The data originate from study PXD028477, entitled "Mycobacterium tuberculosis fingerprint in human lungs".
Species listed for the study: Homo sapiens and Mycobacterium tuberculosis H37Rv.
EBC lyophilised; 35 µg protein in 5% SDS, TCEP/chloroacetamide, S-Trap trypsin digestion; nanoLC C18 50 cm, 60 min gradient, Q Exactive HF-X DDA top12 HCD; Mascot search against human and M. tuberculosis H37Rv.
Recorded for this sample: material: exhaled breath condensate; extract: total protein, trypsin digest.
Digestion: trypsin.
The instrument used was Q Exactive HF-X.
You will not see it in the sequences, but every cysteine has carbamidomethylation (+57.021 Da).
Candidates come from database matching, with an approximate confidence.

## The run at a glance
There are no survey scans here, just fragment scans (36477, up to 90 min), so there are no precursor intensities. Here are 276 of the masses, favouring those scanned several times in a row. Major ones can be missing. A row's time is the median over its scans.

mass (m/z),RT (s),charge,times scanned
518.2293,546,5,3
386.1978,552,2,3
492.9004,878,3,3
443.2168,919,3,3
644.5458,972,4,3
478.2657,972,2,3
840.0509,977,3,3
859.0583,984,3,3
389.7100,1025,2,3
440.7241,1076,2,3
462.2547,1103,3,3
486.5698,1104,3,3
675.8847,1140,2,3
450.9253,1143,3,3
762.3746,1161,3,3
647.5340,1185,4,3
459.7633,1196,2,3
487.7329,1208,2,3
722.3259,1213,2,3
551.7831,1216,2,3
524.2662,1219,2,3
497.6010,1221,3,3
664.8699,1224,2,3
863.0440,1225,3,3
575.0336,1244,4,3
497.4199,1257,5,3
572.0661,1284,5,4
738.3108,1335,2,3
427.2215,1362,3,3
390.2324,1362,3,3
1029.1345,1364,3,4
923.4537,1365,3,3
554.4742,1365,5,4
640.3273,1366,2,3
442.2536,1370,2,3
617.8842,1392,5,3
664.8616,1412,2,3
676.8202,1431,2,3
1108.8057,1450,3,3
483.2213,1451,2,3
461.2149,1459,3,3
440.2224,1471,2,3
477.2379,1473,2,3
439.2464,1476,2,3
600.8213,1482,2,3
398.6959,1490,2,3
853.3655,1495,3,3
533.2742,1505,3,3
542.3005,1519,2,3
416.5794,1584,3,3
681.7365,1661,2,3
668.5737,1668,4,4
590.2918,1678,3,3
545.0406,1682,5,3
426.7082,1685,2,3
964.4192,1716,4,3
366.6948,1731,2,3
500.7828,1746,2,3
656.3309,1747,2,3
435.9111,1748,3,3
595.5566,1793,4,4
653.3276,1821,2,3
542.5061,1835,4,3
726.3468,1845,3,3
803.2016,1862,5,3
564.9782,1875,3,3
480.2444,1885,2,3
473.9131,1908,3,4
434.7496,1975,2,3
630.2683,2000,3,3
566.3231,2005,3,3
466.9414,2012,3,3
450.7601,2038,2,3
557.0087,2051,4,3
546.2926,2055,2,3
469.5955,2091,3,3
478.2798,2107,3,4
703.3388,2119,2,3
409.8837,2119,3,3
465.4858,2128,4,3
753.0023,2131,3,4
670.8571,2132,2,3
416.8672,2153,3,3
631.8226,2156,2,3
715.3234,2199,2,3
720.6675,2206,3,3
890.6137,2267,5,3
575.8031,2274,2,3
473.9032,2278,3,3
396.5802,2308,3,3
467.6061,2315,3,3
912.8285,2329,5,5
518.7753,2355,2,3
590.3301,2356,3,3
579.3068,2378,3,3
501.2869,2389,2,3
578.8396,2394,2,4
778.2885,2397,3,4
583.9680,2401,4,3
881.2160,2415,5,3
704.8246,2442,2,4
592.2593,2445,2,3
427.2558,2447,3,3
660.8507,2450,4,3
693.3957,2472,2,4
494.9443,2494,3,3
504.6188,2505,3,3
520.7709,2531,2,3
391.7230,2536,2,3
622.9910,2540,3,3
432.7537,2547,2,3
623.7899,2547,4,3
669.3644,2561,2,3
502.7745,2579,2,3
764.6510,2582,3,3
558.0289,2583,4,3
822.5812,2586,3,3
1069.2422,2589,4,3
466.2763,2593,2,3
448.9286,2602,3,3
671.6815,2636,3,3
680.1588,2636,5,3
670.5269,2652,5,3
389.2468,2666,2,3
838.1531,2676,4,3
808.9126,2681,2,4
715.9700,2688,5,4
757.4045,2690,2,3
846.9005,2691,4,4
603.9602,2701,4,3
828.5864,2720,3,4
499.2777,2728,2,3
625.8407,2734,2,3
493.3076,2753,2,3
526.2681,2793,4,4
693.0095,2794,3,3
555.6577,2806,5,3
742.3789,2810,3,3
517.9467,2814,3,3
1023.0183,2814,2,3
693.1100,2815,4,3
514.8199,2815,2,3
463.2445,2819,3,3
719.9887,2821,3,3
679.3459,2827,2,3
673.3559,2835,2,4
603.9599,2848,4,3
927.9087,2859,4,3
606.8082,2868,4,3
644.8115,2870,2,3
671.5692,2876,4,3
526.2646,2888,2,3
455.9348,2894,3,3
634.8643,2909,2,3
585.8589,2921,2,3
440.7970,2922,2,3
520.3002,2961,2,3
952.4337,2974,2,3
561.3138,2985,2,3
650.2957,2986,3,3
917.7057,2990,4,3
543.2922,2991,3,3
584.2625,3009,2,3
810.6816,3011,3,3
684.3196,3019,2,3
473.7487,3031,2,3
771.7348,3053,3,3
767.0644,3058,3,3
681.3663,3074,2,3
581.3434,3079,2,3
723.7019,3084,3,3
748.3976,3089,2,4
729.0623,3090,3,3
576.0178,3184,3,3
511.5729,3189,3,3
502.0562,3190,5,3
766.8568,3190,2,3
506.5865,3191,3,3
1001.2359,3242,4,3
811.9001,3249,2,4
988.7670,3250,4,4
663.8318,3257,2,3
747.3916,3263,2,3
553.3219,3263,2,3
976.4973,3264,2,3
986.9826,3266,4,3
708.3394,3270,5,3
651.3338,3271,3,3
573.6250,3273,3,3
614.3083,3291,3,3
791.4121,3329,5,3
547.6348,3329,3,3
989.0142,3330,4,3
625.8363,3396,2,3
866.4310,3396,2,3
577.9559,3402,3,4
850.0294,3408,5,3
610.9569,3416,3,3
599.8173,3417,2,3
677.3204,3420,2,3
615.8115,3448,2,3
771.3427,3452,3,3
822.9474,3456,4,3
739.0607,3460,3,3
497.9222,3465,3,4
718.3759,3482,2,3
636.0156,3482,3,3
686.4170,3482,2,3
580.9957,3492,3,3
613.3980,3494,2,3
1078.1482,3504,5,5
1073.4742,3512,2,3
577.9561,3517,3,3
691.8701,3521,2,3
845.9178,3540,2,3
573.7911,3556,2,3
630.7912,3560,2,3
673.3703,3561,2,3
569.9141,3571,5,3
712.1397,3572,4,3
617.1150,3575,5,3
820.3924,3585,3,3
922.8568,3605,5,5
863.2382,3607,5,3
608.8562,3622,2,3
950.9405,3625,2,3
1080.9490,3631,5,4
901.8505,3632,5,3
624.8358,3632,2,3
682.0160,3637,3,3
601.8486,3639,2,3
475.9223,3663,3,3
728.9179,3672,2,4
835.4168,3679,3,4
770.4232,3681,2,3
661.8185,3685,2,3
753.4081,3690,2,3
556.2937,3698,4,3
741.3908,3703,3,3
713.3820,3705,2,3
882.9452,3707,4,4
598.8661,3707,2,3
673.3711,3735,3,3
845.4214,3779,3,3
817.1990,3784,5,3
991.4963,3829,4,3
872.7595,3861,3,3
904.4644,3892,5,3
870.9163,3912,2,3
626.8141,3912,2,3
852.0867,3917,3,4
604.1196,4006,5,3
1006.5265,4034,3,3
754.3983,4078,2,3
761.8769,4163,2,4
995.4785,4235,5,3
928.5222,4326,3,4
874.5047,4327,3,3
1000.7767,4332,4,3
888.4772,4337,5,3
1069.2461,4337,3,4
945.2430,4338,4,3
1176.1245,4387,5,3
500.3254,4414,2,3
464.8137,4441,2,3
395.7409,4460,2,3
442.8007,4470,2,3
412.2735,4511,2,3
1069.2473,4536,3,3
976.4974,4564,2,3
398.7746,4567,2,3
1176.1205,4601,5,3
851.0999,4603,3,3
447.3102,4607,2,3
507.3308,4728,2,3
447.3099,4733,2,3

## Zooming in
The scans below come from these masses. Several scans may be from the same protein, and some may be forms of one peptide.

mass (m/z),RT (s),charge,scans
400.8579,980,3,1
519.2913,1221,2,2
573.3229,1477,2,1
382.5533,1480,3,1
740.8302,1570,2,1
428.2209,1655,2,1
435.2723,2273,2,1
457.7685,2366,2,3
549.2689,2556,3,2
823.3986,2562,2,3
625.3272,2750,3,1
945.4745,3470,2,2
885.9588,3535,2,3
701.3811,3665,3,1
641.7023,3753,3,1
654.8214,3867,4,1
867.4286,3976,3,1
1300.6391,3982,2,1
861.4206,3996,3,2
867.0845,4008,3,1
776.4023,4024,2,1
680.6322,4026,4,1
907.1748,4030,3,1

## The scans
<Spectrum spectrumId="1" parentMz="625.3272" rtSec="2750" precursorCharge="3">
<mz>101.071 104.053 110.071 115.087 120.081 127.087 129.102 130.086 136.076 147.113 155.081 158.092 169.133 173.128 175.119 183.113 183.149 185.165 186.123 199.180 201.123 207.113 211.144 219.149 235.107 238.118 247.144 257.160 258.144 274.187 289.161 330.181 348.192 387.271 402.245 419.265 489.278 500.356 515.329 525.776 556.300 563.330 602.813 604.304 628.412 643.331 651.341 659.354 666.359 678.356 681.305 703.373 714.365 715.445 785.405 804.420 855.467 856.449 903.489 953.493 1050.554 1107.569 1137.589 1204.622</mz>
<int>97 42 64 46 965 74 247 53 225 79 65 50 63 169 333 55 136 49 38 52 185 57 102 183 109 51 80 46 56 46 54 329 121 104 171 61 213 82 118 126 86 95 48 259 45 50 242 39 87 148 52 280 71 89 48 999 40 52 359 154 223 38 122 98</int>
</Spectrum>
Possible sequences:
1. GTPLFGPPGPPAAASPFHR (0.99)
Peak annotations: 120.08 (imm. F) | 175.12 (y1) | 651.34 (y13++) | 1050.55 (y10) | 953.49 (y9) | 525.78 (y10++) | 1204.62 (y12) | 556.30 (y4) | 714.37 (y6) | 110.07 (imm. H) | 856.45 (y8) | 238.12 (b3-H2O) | 643.33 (y5) | 158.09 (y1-NH3) | 785.41 (y7) | 602.81 (y12++) | 1107.57 (y11)

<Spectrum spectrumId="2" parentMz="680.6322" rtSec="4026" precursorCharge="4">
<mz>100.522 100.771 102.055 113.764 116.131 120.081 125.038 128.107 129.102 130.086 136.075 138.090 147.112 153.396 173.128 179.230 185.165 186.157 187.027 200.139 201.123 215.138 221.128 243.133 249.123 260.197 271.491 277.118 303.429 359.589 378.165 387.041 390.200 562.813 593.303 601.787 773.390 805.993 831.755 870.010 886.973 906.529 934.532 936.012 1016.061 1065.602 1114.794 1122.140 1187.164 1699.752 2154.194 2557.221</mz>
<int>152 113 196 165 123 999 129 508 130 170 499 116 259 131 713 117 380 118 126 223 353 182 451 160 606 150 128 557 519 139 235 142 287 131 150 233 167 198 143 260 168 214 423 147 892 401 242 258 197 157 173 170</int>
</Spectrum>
Possible sequences:
1. VTFELVYEELLARHLGAYELLLK (0.90)
Peak annotations: 120.08 (imm. F) | 1016.06 (y17++) | 173.13 (a2) | 249.12 (int TF) | 277.12 (int FE) | 136.08 (imm. Y) | 221.13 (int TF-CO) | 934.53 (y16++) | 1065.60 (y18++) | 201.12 (b2) | 390.20 (int FEL) | 870.01 (y15++) | 147.11 (y1) | 1122.14 (y19++) | 378.17 (int TFE) | 906.53 (y8) | 102.06 (imm. E) | 215.14 (int EL-CO) | 130.09 (y1-NH3) | 243.13 (int EL) | 260.20 (y2) | 936.01 (b16++) | 129.10 (y1-H2O)

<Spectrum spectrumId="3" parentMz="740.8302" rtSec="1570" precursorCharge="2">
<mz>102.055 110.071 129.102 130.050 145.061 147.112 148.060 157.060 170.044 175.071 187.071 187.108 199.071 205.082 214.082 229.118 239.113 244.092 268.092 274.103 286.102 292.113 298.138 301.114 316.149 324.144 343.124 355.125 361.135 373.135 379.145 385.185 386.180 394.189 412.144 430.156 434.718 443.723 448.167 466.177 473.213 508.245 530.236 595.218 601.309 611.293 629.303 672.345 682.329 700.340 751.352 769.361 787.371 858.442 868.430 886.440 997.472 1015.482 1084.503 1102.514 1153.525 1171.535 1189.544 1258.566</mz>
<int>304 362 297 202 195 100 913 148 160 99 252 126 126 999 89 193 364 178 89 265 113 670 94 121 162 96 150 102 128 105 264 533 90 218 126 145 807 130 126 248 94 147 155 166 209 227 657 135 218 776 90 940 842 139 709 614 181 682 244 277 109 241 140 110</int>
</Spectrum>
Possible sequences:
1. HTFSGVASVESSSGE (0.99)
Peak annotations: 205.08 (y2) | 769.36 (b8-H2O) | 148.06 (y1) | 787.37 (b8) | 434.72 (b9-H2O++) | 700.34 (b7) | 868.43 (b9-H2O) | 1015.48 (b10) | 292.11 (y3) | 629.30 (b6) | 886.44 (b9) | 385.19 (b8-H2O++) | 239.11 (b2) | 110.07 (imm. H) | 102.06 (imm. E) | 1102.51 (b11) | 274.10 (y3-H2O) | 379.15 (y4) | 187.07 (y2-H2O) | 466.18 (y5) | 1084.50 (b11-H2O) | 1171.54 (b12-H2O) | 611.29 (b6-H2O) | 682.33 (b7-H2O) | 394.19 (b8++) | 601.31 (a6) | 130.05 (y1-H2O) | 145.06 (int SG) | 229.12 (int VE) | 997.47 (b10-H2O) | 595.22 (y6) | 316.15 (int SVE) | 530.24 (b5) | 157.06 (int SS-H2O) | 508.25 (b10++) | 1189.54 (b12) | 858.44 (a9) | 672.35 (a7) | 443.72 (b9++) | 361.14 (y4-H2O) | 187.11 (int SV) | 448.17 (y5-H2O) | 1258.57 (b13-H2O) | 175.07 (int SS) | 298.14 (int SVE-H2O) | 473.21 (b4) | 386.18 (b3)

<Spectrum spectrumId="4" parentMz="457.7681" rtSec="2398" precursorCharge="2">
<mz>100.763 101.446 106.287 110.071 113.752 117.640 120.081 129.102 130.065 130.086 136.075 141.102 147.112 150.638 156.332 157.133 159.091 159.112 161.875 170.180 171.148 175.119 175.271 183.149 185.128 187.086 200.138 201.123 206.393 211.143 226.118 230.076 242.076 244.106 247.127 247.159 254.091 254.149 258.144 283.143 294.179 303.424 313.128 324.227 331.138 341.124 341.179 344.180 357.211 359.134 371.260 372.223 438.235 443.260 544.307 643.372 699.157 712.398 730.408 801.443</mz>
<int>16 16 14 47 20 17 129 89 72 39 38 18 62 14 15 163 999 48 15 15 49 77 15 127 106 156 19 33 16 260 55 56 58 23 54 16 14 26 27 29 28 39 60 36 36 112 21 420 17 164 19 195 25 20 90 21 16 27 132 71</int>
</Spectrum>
Possible sequences:
1. LASVTAPQK (0.99)
Peak annotations: 372.22 (y3) | 157.13 (a2) | 730.41 (y7) | 185.13 (b2) | 544.31 (y5) | 129.10 (y1-H2O) | 801.44 (y8) | 147.11 (y1) | 130.09 (y1-NH3) | 712.40 (y7-H2O) | 258.14 (y2-NH3) | 254.15 (b3-H2O) | 643.37 (y6) | 443.26 (y4)

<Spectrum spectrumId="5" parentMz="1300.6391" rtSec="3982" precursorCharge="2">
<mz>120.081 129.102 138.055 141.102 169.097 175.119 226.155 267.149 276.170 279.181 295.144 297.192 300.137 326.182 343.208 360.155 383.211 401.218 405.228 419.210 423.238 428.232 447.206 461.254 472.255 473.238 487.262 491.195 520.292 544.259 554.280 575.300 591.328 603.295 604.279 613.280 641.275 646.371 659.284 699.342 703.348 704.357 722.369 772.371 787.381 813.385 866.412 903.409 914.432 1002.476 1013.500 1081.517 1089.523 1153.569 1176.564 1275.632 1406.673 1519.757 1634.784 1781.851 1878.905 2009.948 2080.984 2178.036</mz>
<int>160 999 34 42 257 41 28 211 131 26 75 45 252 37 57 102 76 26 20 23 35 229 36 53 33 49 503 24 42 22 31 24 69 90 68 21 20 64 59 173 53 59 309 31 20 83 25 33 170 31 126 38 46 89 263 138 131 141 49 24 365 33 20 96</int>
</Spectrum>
Possible sequences:
1. FFKPAMPFDLMVYVTNPDGSPAR (0.99)
Peak annotations: 487.26 (y5) | 1878.91 (y17) | 722.37 (b6) | 1176.56 (y11) | 169.10 (int PA) | 300.14 (int PAM) | 428.23 (int KPAM) | 267.15 (a2) | 699.34 (y7) | 914.43 (y9) | 120.08 (imm. F) | 1519.76 (y14) | 1275.63 (y12) | 1406.67 (y13) | 276.17 (int FK) | 1013.50 (y10) | 360.16 (int PFD) | 2178.04 (y20) | 1153.57 (y21++) | 813.39 (y8) | 295.14 (b2) | 591.33 (b5) | 604.28 (int PFDLM) | 704.36 (b6-H2O) | 659.28 (int PAMPFD) | 343.21 (y3) | 703.35 (int PFDLMV) | 473.24 (int PFDL) | 1634.78 (y15) | 1089.52 (y20++) | 297.19 (int KPA) | 520.29 (b4) | 141.10 (int PA-CO) | 175.12 (y1) | 1081.52 (b9) | 326.18 (y3-NH3) | 447.21 (int AMPF) | 423.24 (b3) | 2009.95 (y18) | 226.16 (int KP) | 491.20 (int MPFD) | 1781.85 (y16) | 544.26 (int PAMPF) | 405.23 (b3-H2O) | 2080.98 (y19)

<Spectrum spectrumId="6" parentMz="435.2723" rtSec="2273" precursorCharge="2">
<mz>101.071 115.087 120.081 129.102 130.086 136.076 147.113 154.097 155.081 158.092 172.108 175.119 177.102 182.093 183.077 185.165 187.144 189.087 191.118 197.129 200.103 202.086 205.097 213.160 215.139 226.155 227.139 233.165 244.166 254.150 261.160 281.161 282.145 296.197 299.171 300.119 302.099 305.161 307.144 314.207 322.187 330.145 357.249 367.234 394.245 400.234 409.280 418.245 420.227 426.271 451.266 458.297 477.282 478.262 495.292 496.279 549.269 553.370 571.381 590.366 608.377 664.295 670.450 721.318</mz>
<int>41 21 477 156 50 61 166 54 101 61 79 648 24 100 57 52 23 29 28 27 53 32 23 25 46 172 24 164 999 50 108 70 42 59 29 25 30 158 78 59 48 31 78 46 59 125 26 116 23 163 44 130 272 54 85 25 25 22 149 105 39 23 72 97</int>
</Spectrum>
Possible sequences:
1. QAVLTIPK (0.90)
Peak annotations: 244.17 (y2) | 226.16 (y2-H2O) | 147.11 (y1) | 426.27 (parent-H2O++) | 129.10 (y1-H2O) | 571.38 (y5) | 458.30 (y4) | 182.09 (b2-H2O) | 495.29 (b5-H2O) | 172.11 (a2) | 357.25 (y3) | 670.45 (y6) | 281.16 (b3-H2O) | 314.21 (int VLT) | 296.20 (int VLT-H2O) | 394.25 (b4-H2O) | 183.08 (b2-NH3) | 200.10 (b2) | 130.09 (y1-NH3) | 282.15 (b3-NH3) | 101.07 (a1) | 608.38 (b6-H2O) | 299.17 (b3) | 496.28 (b5-NH3) | 227.14 (y2-NH3) | 553.37 (y5-H2O)

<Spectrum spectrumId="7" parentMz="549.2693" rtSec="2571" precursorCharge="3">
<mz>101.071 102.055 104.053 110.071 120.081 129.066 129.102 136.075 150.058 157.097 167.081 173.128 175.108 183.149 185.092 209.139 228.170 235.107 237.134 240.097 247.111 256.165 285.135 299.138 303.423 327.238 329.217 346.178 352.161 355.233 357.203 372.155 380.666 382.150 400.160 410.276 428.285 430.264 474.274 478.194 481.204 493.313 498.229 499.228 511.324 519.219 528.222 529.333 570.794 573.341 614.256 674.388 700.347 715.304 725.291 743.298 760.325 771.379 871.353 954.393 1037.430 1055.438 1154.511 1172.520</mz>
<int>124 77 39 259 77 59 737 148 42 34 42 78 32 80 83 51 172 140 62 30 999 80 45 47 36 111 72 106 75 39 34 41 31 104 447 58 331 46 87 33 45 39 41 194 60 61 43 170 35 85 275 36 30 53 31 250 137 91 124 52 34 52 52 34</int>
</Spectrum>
Possible sequences:
1. DFHVDEQTTVKVPM (0.99)
Peak annotations: 247.11 (y2) | 400.16 (b3) | 428.29 (int TVKV) | 614.26 (b5) | 110.07 (imm. H) | 743.30 (b6) | 499.23 (b4) | 228.17 (int VK) | 235.11 (a2) | 871.35 (b7) | 101.07 (imm. Q) | 327.24 (int VKV) | 346.18 (y3) | 382.15 (b3-H2O) | 474.27 (y4) | 573.34 (y5) | 120.08 (imm. F) | 102.06 (imm. E) | 352.16 (int HVD) | 329.22 (int TVK) | 237.13 (int HV) | 715.30 (a6) | 1154.51 (b10-H2O) | 954.39 (b8-H2O) | 1055.44 (b9-H2O) | 209.14 (int HV-CO) | 430.26 (int TTVK) | 481.20 (int HVDE) | 285.14 (int FH) | 528.22 (b9-H2O++) | 150.06 (y1) | 372.16 (b6++) | 104.05 (imm. M) | 674.39 (y6) | 1172.52 (b10) | 478.19 (b8-NH3++) | 725.29 (b6-H2O) | 700.35 (b12++)

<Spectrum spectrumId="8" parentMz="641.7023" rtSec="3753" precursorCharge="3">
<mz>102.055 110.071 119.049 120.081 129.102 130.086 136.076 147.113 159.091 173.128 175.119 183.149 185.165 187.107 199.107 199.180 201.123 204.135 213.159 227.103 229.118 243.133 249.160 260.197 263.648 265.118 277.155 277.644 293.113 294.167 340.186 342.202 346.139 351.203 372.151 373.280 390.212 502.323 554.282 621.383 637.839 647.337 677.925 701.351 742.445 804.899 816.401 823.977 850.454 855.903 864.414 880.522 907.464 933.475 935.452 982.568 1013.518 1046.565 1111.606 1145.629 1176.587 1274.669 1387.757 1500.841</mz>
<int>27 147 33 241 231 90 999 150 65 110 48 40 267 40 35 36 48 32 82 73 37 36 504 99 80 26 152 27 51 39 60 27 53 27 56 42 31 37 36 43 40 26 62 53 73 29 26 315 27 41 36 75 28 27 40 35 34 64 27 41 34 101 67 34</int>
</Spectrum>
Possible sequences: not identified

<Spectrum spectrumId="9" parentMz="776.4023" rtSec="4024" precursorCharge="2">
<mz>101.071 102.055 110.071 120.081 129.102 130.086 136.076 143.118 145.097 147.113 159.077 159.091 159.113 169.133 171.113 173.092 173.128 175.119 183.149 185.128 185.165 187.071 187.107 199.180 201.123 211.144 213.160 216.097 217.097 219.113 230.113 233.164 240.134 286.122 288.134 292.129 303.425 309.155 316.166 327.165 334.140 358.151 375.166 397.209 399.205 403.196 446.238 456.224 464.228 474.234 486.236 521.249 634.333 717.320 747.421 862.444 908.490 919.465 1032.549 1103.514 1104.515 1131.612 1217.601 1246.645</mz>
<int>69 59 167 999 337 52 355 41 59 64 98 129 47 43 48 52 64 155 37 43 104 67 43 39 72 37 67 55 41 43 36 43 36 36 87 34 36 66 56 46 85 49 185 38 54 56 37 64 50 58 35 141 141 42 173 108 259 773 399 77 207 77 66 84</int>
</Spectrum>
Possible sequences:
1. ASFS(+27.99)VLGDILGSAMR (0.65)
Peak annotations: 120.08 (imm. F) | 919.47 (y9) | 1032.55 (y10) | 747.42 (y7) | 175.12 (y1) | 634.33 (y6) | 521.25 (y5) | 862.44 (y8) | 185.17 (int VL-CO) | 159.08 (b2) | 288.13 (b3-H2O) | 1131.61 (y11) | 213.16 (int VL) | 216.10 (int GSA) | 464.23 (y4) | 171.11 (int LG) | 143.12 (int LG-CO)

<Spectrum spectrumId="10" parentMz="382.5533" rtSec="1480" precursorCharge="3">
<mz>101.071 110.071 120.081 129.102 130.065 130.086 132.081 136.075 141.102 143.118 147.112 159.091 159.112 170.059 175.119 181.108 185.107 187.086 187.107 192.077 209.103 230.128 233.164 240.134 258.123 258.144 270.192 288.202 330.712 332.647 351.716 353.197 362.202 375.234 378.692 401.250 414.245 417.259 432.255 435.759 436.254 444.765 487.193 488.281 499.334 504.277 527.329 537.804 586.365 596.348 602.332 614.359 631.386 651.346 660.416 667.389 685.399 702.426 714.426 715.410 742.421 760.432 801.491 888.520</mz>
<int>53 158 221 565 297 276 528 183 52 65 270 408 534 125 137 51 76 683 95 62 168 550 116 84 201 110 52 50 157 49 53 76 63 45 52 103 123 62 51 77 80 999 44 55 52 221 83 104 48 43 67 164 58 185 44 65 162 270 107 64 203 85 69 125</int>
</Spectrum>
Possible sequences:
1. AWSVARLSQK (0.99)
Peak annotations: 444.77 (y8++) | 129.10 (y1-H2O) | 230.13 (a2) | 159.09 (imm. W) | 130.09 (y1-NH3) | 147.11 (y1) | 702.43 (y6) | 258.12 (b2) | 614.36 (y5-NH3) | 685.40 (y6-NH3) | 888.52 (y8) | 414.25 (int SVAR) | 258.14 (y2-NH3) | 537.80 (y9++) | 401.25 (y7++) | 436.25 (y8-NH3++) | 435.76 (y8-H2O++) | 801.49 (y7) | 362.20 (y3) | 631.39 (y5) | 351.72 (y6++) | 101.07 (imm. Q)

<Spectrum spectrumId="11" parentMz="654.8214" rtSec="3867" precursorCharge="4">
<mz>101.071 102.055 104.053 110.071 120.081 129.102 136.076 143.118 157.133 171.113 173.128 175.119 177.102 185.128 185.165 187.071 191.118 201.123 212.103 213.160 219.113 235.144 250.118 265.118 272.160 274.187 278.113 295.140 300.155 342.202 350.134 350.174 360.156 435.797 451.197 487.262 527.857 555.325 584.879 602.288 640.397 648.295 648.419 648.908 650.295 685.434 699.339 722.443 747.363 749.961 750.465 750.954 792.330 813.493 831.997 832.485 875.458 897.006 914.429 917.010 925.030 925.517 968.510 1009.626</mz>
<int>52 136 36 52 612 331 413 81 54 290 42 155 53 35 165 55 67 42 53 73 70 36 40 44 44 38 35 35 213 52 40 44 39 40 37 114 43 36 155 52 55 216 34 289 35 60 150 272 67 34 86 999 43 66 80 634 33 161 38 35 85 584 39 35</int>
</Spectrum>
Compared with scan 5, the neutral mass is about 15.99 Da heavier. The peaks in common include scan 5's b2, y1, y5, y7 and y9.
Possible sequences:
1. FFKPAM(+15.99)PFDLMVYVTNPDGSPAR (0.55)
2. FFKPAMPFDLM(+15.99)VYVTNPDGSPAR (0.35)
Peak annotations (first sequence): 120.08 (imm. F) | 136.08 (imm. Y) | 175.12 (y1) | 699.34 (y7) | 487.26 (y5) | 602.29 (y6) | 350.17 (y7++) | 360.16 (int PFD) | 914.43 (y9) | 104.05 (imm. M) | 295.14 (b2)

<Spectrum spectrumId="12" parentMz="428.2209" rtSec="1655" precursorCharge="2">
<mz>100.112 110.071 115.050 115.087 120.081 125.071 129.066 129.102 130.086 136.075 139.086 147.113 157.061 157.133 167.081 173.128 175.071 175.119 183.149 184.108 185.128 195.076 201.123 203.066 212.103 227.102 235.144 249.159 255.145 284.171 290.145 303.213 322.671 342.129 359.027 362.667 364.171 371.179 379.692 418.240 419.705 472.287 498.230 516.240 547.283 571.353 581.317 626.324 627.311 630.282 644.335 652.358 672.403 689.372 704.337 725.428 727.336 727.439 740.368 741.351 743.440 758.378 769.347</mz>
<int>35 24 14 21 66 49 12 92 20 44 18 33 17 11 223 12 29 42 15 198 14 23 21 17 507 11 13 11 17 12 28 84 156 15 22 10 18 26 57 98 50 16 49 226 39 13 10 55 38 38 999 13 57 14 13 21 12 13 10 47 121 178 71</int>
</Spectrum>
Possible sequences:
1. PNPEDRK (0.99)
Peak annotations: 644.34 (y5) | 212.10 (b2) | 184.11 (a2) | 758.38 (y6) | 322.67 (y5++) | 418.24 (y3) | 129.10 (y1-H2O) | 303.21 (y2) | 379.69 (y6++) | 626.32 (y5-H2O) | 419.71 (parent-NH3++) | 498.23 (int PEDR) | 741.35 (y6-NH3) | 547.28 (y4) | 627.31 (y5-NH3) | 147.11 (y1) | 371.18 (y6-NH3++) | 195.08 (b2-NH3) | 130.09 (y1-NH3) | 342.13 (int PED) | 227.10 (int PE) | 740.37 (y6-H2O)

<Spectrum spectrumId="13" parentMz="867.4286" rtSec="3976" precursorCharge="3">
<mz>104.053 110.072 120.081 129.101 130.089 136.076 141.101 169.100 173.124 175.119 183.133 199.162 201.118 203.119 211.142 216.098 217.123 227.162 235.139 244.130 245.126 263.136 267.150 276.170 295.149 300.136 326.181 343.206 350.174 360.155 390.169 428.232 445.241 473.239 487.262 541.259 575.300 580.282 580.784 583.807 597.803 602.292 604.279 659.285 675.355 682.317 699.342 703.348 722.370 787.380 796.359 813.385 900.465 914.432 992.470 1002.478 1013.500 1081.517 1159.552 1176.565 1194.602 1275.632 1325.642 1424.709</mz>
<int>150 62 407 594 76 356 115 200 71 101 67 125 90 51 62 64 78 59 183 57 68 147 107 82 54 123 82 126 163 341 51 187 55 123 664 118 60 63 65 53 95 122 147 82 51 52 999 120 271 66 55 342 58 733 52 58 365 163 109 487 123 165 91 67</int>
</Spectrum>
Same neutral mass as scan 5, at another charge and at about the same time. The peaks in common include scan 5's y3, y5, y7, y8, y9, y10, y11 and y12.
Possible sequences:
1. FFKPAMPFDLMVYVTNPDGSPAR (0.99)
Peak annotations: 699.34 (y7) | 914.43 (y9) | 487.26 (y5) | 1176.57 (y11) | 120.08 (imm. F) | 1013.50 (y10) | 136.08 (imm. Y) | 813.39 (y8) | 360.16 (int PFD) | 722.37 (b6) | 428.23 (int KPAM) | 1275.63 (y12) | 1081.52 (b9) | 350.17 (y7++) | 104.05 (imm. M) | 604.28 (int PFDLM) | 343.21 (y3) | 300.14 (int PAM) | 473.24 (int PFDL) | 1194.60 (b10) | 602.29 (y6) | 703.35 (int PFDLMV) | 541.26 (b9++) | 267.15 (a2) | 175.12 (y1) | 597.80 (b10++) | 1325.64 (b11) | 326.18 (y3-NH3) | 659.29 (int PAMPFD) | 276.17 (int FK) | 245.13 (int PF) | 1424.71 (b12) | 216.10 (int TN) | 796.36 (y8-NH3) | 682.32 (y7-NH3) | 203.12 (b3-H2O++)

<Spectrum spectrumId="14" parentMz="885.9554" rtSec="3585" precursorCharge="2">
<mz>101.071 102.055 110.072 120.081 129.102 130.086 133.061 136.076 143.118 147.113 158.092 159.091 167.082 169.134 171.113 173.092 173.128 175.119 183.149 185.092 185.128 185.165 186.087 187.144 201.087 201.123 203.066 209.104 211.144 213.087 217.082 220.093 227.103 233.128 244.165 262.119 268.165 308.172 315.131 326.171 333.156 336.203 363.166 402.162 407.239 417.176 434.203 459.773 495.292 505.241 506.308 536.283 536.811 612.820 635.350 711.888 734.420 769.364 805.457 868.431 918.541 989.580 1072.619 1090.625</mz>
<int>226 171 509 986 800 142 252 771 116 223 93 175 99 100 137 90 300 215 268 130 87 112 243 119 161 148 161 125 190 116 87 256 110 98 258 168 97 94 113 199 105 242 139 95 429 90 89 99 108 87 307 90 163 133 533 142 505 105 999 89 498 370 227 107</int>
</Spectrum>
Possible sequences:
1. VVHAVEVALATFNAESN (0.99)
Peak annotations: 805.46 (b8) | 120.08 (imm. F) | 635.35 (b6) | 110.07 (imm. H) | 734.42 (b7) | 918.54 (b9) | 407.24 (b4) | 989.58 (b10) | 506.31 (b5) | 220.09 (y2) | 133.06 (y1) | 186.09 (int NA) | 336.20 (b3) | 1072.62 (b11-H2O) | 102.06 (imm. E) | 262.12 (int FN) | 536.81 (b11-H2O++) | 203.07 (y2-NH3) | 201.09 (int AE) | 711.89 (b14++) | 363.17 (int TFN) | 171.11 (int AV) | 209.10 (int HA) | 143.12 (int AV-CO) | 315.13 (int NAE) | 495.29 (b10++) | 1090.63 (b11) | 333.16 (int FNA) | 459.77 (b9++) | 402.16 (y4-H2O) | 308.17 (int VHA) | 158.09 (int NA-CO) | 173.09 (int AT) | 434.20 (int ATFN) | 185.13 (int AL) | 217.08 (int ES)

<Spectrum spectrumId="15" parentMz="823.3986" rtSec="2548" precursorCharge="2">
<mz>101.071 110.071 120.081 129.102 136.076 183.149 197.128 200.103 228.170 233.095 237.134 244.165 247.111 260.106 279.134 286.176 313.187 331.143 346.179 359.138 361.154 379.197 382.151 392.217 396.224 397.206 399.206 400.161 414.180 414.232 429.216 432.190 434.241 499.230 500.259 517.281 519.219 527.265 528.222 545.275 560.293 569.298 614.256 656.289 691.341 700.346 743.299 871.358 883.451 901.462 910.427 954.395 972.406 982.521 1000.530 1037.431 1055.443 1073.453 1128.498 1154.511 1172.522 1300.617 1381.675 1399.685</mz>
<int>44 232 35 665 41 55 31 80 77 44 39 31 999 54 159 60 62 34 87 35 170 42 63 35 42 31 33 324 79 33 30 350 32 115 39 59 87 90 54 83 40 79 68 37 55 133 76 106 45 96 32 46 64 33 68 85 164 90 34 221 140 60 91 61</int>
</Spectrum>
The same neutral mass as scan 7, at another charge and at about the same time. Recurring here: that scan's b4, b5, b6, b7, b10, b12++, y2 and y3.
Possible sequences:
1. DFHVDEQTTVKVPM (0.99)
Peak annotations: 247.11 (y2) | 400.16 (b3) | 110.07 (imm. H) | 1154.51 (b10-H2O) | 1055.44 (b9-H2O) | 1172.52 (b10) | 700.35 (b12++) | 499.23 (b4) | 871.36 (b7) | 1381.68 (b12-H2O) | 1073.45 (b9) | 346.18 (y3) | 228.17 (int VK) | 743.30 (b6) | 614.26 (b5) | 972.41 (b8) | 382.15 (b3-H2O) | 1399.69 (b12) | 1300.62 (b11) | 691.34 (b12-H2O++) | 528.22 (b9-H2O++) | 954.40 (b8-H2O) | 101.07 (imm. Q) | 237.13 (int HV) | 120.08 (imm. F) | 197.13 (int VP)

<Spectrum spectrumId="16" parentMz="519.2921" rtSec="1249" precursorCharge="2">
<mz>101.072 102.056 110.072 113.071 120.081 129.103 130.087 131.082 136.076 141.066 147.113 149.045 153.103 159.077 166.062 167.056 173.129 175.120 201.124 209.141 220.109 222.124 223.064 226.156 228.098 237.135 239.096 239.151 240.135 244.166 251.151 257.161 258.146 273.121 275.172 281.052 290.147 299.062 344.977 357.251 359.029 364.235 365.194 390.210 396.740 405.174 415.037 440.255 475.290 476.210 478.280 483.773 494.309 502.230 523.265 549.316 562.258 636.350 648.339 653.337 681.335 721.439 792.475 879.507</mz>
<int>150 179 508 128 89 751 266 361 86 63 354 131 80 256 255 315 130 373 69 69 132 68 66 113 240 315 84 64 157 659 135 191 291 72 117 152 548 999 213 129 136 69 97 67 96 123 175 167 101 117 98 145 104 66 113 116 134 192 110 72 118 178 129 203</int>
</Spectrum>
Possible sequences:
1. ASSANLHLPK (0.99)
Peak annotations: 129.10 (y1-H2O) | 244.17 (y2) | 110.07 (imm. H) | 131.08 (a2) | 147.11 (y1) | 130.09 (y1-NH3) | 159.08 (b2) | 228.10 (b3-H2O) | 879.51 (y8) | 721.44 (y6) | 440.26 (y8++) | 483.77 (y9++) | 792.48 (y7) | 357.25 (y3) | 681.34 (b7) | 226.16 (y2-H2O) | 494.31 (y4) | 478.28 (int NLHL) | 365.19 (int NLH) | 396.74 (y7++) | 653.34 (a7) | 273.12 (int SAN) | 364.24 (int LHL) | 141.07 (b2-H2O)

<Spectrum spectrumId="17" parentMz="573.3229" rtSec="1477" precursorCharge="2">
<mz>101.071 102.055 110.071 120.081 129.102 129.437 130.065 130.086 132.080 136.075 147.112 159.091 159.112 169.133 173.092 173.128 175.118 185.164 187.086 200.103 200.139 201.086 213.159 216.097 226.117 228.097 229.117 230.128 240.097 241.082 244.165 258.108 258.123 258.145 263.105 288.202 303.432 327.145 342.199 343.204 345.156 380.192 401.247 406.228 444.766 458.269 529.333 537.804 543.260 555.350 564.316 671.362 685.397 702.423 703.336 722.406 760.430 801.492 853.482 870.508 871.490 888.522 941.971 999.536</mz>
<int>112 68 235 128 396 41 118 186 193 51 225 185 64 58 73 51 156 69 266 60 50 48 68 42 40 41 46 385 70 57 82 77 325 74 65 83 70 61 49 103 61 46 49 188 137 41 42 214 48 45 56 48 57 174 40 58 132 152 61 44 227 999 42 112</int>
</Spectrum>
The same neutral mass as scan 10, in a different charge state and at about the same time. Shared peaks include scan 10's b2, y1, y6, y7, y7++, y8, y8++ and y9++.
Possible sequences:
1. AWSVARLSQK (0.99)
Peak annotations: 888.52 (y8) | 129.10 (y1-H2O) | 230.13 (a2) | 258.12 (b2) | 147.11 (y1) | 537.80 (y9++) | 130.09 (y1-NH3) | 159.09 (imm. W) | 702.42 (y6) | 801.49 (y7) | 444.77 (y8++) | 999.54 (b9) | 101.07 (imm. Q) | 343.20 (y6-NH3++) | 258.15 (y2-NH3) | 345.16 (b3) | 327.15 (b3-H2O) | 685.40 (y6-NH3) | 564.32 (parent-H2O++) | 401.25 (y7++) | 671.36 (b6) | 870.51 (y8-H2O) | 216.10 (int SQ)

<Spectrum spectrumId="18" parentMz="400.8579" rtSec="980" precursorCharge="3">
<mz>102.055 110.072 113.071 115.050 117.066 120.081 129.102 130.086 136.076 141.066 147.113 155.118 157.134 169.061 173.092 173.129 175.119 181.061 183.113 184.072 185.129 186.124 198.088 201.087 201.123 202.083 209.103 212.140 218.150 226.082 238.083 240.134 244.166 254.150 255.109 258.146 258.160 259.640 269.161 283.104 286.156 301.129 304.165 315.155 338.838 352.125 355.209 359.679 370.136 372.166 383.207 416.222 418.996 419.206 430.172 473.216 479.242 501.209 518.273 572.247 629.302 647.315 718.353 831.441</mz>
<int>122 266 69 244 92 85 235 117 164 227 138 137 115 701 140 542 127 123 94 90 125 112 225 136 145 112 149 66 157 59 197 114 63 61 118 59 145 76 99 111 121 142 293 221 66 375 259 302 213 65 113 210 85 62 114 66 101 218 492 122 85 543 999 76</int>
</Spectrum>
Possible sequences:
1. EGGGS(-18.01)LAEYHAK (0.85)
Peak annotations: 718.35 (y6) | 169.06 (b2-H2O) | 647.32 (y5) | 518.27 (y4) | 352.13 (b5-H2O) | 359.68 (y6++) | 110.07 (imm. H) | 355.21 (y3) | 115.05 (int GG) | 129.10 (y1-H2O) | 315.16 (y5-H2O++) | 501.21 (int AEYH) | 370.14 (b5) | 416.22 (y7++) | 136.08 (imm. Y) | 218.15 (y2) | 209.10 (int HA) | 201.12 (y2-NH3) | 301.13 (int YH) | 173.09 (int AE-CO) | 147.11 (y1) | 155.12 (int S(-18.01)L-CO) | 201.09 (int AE) | 185.13 (int LA) | 102.06 (a1) | 130.09 (y1-NH3) | 157.13 (int LA-CO) | 430.17 (int EYH) | 240.13 (int GS(-18.01)L) | 283.10 (b4-H2O) | 479.24 (y9++) | 183.11 (int S(-18.01)L) | 184.07 (int GGS(-18.01)) | 629.30 (y5-H2O) | 831.44 (y7) | 259.64 (y4++) | 338.84 (y10+++) | 372.17 (int YHA) | 254.15 (int S(-18.01)LA) | 226.08 (b3-H2O)

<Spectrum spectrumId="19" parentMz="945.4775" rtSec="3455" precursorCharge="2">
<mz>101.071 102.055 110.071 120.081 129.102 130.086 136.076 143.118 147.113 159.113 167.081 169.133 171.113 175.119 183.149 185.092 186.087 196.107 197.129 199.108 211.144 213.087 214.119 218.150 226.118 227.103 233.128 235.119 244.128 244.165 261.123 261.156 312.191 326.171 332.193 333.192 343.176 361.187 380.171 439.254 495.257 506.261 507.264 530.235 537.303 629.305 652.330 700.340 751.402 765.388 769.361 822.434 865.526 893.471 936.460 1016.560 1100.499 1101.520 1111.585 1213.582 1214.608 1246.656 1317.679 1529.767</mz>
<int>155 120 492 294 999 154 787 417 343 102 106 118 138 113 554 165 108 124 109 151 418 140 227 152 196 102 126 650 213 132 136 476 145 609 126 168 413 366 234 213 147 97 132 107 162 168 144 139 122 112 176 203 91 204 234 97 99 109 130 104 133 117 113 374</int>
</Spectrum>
Possible sequences:
1. (+27.99)-GKFPDATETDLQELVAK (0.30)
Peak annotations: 129.10 (y1-H2O) | 343.18 (b3-H2O) | 1529.77 (y14) | 361.19 (b3) | 147.11 (y1) | 120.08 (imm. F) | 214.12 (b2) | 333.19 (a3) | 101.07 (imm. Q) | 130.09 (y1-NH3) | 218.15 (y2) | 196.11 (b2-H2O) | 102.06 (imm. E) | 1246.66 (y11) | 1317.68 (y12) | 765.39 (y14++) | 1016.56 (y9)

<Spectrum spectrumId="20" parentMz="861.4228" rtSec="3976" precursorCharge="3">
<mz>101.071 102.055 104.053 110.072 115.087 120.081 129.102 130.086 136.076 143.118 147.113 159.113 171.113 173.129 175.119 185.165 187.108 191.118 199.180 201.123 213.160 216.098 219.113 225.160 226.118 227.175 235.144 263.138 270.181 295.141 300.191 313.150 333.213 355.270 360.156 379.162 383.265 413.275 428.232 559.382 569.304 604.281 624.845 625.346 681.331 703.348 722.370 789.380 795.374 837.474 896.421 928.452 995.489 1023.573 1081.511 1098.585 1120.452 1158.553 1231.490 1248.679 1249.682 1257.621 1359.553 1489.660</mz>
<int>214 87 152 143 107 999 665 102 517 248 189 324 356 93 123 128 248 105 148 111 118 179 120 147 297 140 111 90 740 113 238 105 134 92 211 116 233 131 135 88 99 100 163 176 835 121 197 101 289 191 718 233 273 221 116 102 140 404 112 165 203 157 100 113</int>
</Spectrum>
Possible sequences:
1. FFKPAMPFDLMVYVTNPD(-18.01)GSPAR (0.25)
2. FFKPAMPFDLMVYVTNPDGS(-18.01)PAR (0.15)
Peak annotations (first sequence): 120.08 (imm. F) | 681.33 (y7) | 896.42 (y9) | 136.08 (imm. Y) | 1158.55 (y11) | 795.37 (y8) | 995.49 (y10) | 360.16 (int PFD) | 722.37 (b6) | 1257.62 (y12) | 104.05 (imm. M) | 428.23 (int KPAM) | 175.12 (y1) | 703.35 (int PFDLMV) | 1081.51 (b9) | 295.14 (b2) | 313.15 (int TNP) | 604.28 (int PFDLM)

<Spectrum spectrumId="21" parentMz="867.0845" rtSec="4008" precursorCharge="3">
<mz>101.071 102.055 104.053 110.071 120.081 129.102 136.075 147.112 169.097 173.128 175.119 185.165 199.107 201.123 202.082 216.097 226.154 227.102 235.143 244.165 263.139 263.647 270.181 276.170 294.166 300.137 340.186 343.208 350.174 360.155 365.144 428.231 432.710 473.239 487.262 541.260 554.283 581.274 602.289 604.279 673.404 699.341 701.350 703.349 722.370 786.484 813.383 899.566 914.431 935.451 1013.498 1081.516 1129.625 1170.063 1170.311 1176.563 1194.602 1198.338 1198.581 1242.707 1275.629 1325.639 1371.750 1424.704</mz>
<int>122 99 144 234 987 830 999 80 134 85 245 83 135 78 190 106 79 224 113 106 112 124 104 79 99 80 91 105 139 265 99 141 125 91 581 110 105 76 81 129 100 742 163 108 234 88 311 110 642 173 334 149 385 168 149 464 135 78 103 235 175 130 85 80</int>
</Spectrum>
Possible sequences: no reliable match

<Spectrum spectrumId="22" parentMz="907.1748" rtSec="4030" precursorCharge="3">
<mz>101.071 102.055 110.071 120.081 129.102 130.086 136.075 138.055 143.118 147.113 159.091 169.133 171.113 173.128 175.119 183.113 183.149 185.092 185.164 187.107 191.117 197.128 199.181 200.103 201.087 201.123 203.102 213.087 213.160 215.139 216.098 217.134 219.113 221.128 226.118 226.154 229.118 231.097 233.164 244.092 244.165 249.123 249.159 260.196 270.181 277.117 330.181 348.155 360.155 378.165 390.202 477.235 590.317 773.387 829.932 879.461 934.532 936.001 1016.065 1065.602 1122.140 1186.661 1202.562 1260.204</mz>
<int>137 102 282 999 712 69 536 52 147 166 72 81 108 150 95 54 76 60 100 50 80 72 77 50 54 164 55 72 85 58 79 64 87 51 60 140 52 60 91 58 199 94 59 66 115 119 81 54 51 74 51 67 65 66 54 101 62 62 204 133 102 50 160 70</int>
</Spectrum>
The same neutral mass as scan 2, in a different charge state and at about the same time. Shared peaks include that scan's b2, b16++, y1, y2, y16++, y17++, y18++ and y19++.
Possible sequences:
1. VTFELVYEELLARHLGAYELLLK (0.90)
Peak annotations: 120.08 (imm. F) | 129.10 (y1-H2O) | 136.08 (imm. Y) | 110.07 (imm. H) | 1016.07 (y17++) | 147.11 (y1) | 201.12 (b2) | 173.13 (a2) | 143.12 (int LG-CO) | 1065.60 (y18++) | 277.12 (int FE) | 171.11 (int LG) | 102.06 (imm. E) | 1122.14 (y19++) | 185.16 (int LV-CO) | 249.12 (int TF) | 213.16 (int LV) | 330.18 (b3-H2O) | 378.17 (int TFE) | 1260.20 (y21++) | 130.09 (y1-NH3) | 477.24 (b4) | 260.20 (y2) | 590.32 (b5) | 936.00 (b16++) | 934.53 (y16++) | 183.11 (b2-H2O) | 390.20 (int FEL) | 360.16 (int TFE-H2O) | 221.13 (int TF-CO) | 1186.66 (y20++)

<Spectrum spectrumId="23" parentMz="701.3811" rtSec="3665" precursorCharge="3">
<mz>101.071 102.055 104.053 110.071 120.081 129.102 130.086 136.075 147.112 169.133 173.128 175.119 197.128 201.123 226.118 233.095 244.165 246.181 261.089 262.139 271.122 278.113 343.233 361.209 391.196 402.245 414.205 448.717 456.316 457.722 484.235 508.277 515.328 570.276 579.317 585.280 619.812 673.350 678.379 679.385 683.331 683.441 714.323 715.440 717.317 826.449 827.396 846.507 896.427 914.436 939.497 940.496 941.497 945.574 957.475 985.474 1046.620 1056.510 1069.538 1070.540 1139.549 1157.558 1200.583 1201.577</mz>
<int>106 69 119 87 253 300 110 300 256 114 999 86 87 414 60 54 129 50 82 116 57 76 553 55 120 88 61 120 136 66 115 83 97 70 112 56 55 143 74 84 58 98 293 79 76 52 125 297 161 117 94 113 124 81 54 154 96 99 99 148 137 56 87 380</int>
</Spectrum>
Possible sequences:
1. MRPEAELSAATVYNLLPVK (0.99)
Peak annotations: 173.13 (int LS-CO) | 343.23 (y3) | 201.12 (int LS) | 129.10 (y1-H2O) | 136.08 (imm. Y) | 846.51 (y7) | 714.32 (b6) | 147.11 (y1) | 896.43 (b8-H2O) | 985.47 (b9) | 1139.55 (b11-H2O) | 456.32 (y4) | 448.72 (b8-H2O++) | 391.20 (int YNL) | 104.05 (imm. M) | 914.44 (b8) | 484.24 (b9-H2O++) | 169.13 (int PV-CO) | 130.09 (y1-NH3) | 1056.51 (b10) | 683.44 (y6) | 1046.62 (y9) | 197.13 (int PV) | 945.57 (y8) | 278.11 (int YN) | 570.28 (b11-H2O++) | 102.06 (imm. E) | 457.72 (b8++) | 414.21 (b7++) | 271.12 (b2-NH3) | 1157.56 (b11) | 585.28 (b5) | 619.81 (b12-H2O++) | 957.48 (a9) | 246.18 (y2)

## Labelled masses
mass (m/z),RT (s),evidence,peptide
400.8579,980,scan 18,EGGGS(-18.01)LAEYHAK
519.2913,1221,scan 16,ASSANLHLPK
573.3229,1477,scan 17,AWSVARLSQK
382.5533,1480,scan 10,AWSVARLSQK
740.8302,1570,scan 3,HTFSGVASVESSSGE
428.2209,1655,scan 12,PNPEDRK
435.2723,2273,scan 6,QAVLTIPK
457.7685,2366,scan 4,LASVTAPQK
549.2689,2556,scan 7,DFHVDEQTTVKVPM
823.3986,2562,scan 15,DFHVDEQTTVKVPM
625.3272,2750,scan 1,GTPLFGPPGPPAAASPFHR
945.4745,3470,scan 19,(+27.99)-GKFPDATETDLQELVAK (only a guess)
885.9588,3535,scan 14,VVHAVEVALATFNAESN
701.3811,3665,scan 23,MRPEAELSAATVYNLLPVK
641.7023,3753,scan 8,no label
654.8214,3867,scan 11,FFKPAM(+15.99)PFDLMVYVTNPDGSPAR (site uncertain)
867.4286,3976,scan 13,FFKPAMPFDLMVYVTNPDGSPAR
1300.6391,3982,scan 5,FFKPAMPFDLMVYVTNPDGSPAR
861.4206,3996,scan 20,FFKPAMPFDLMVYVTNPD(-18.01)GSPAR (only a guess)
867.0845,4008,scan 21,no label
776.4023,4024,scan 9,ASFS(+27.99)VLGDILGSAMR (uncertain)
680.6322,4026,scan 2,VTFELVYEELLARHLGAYELLLK
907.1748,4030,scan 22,VTFELVYEELLARHLGAYELLLK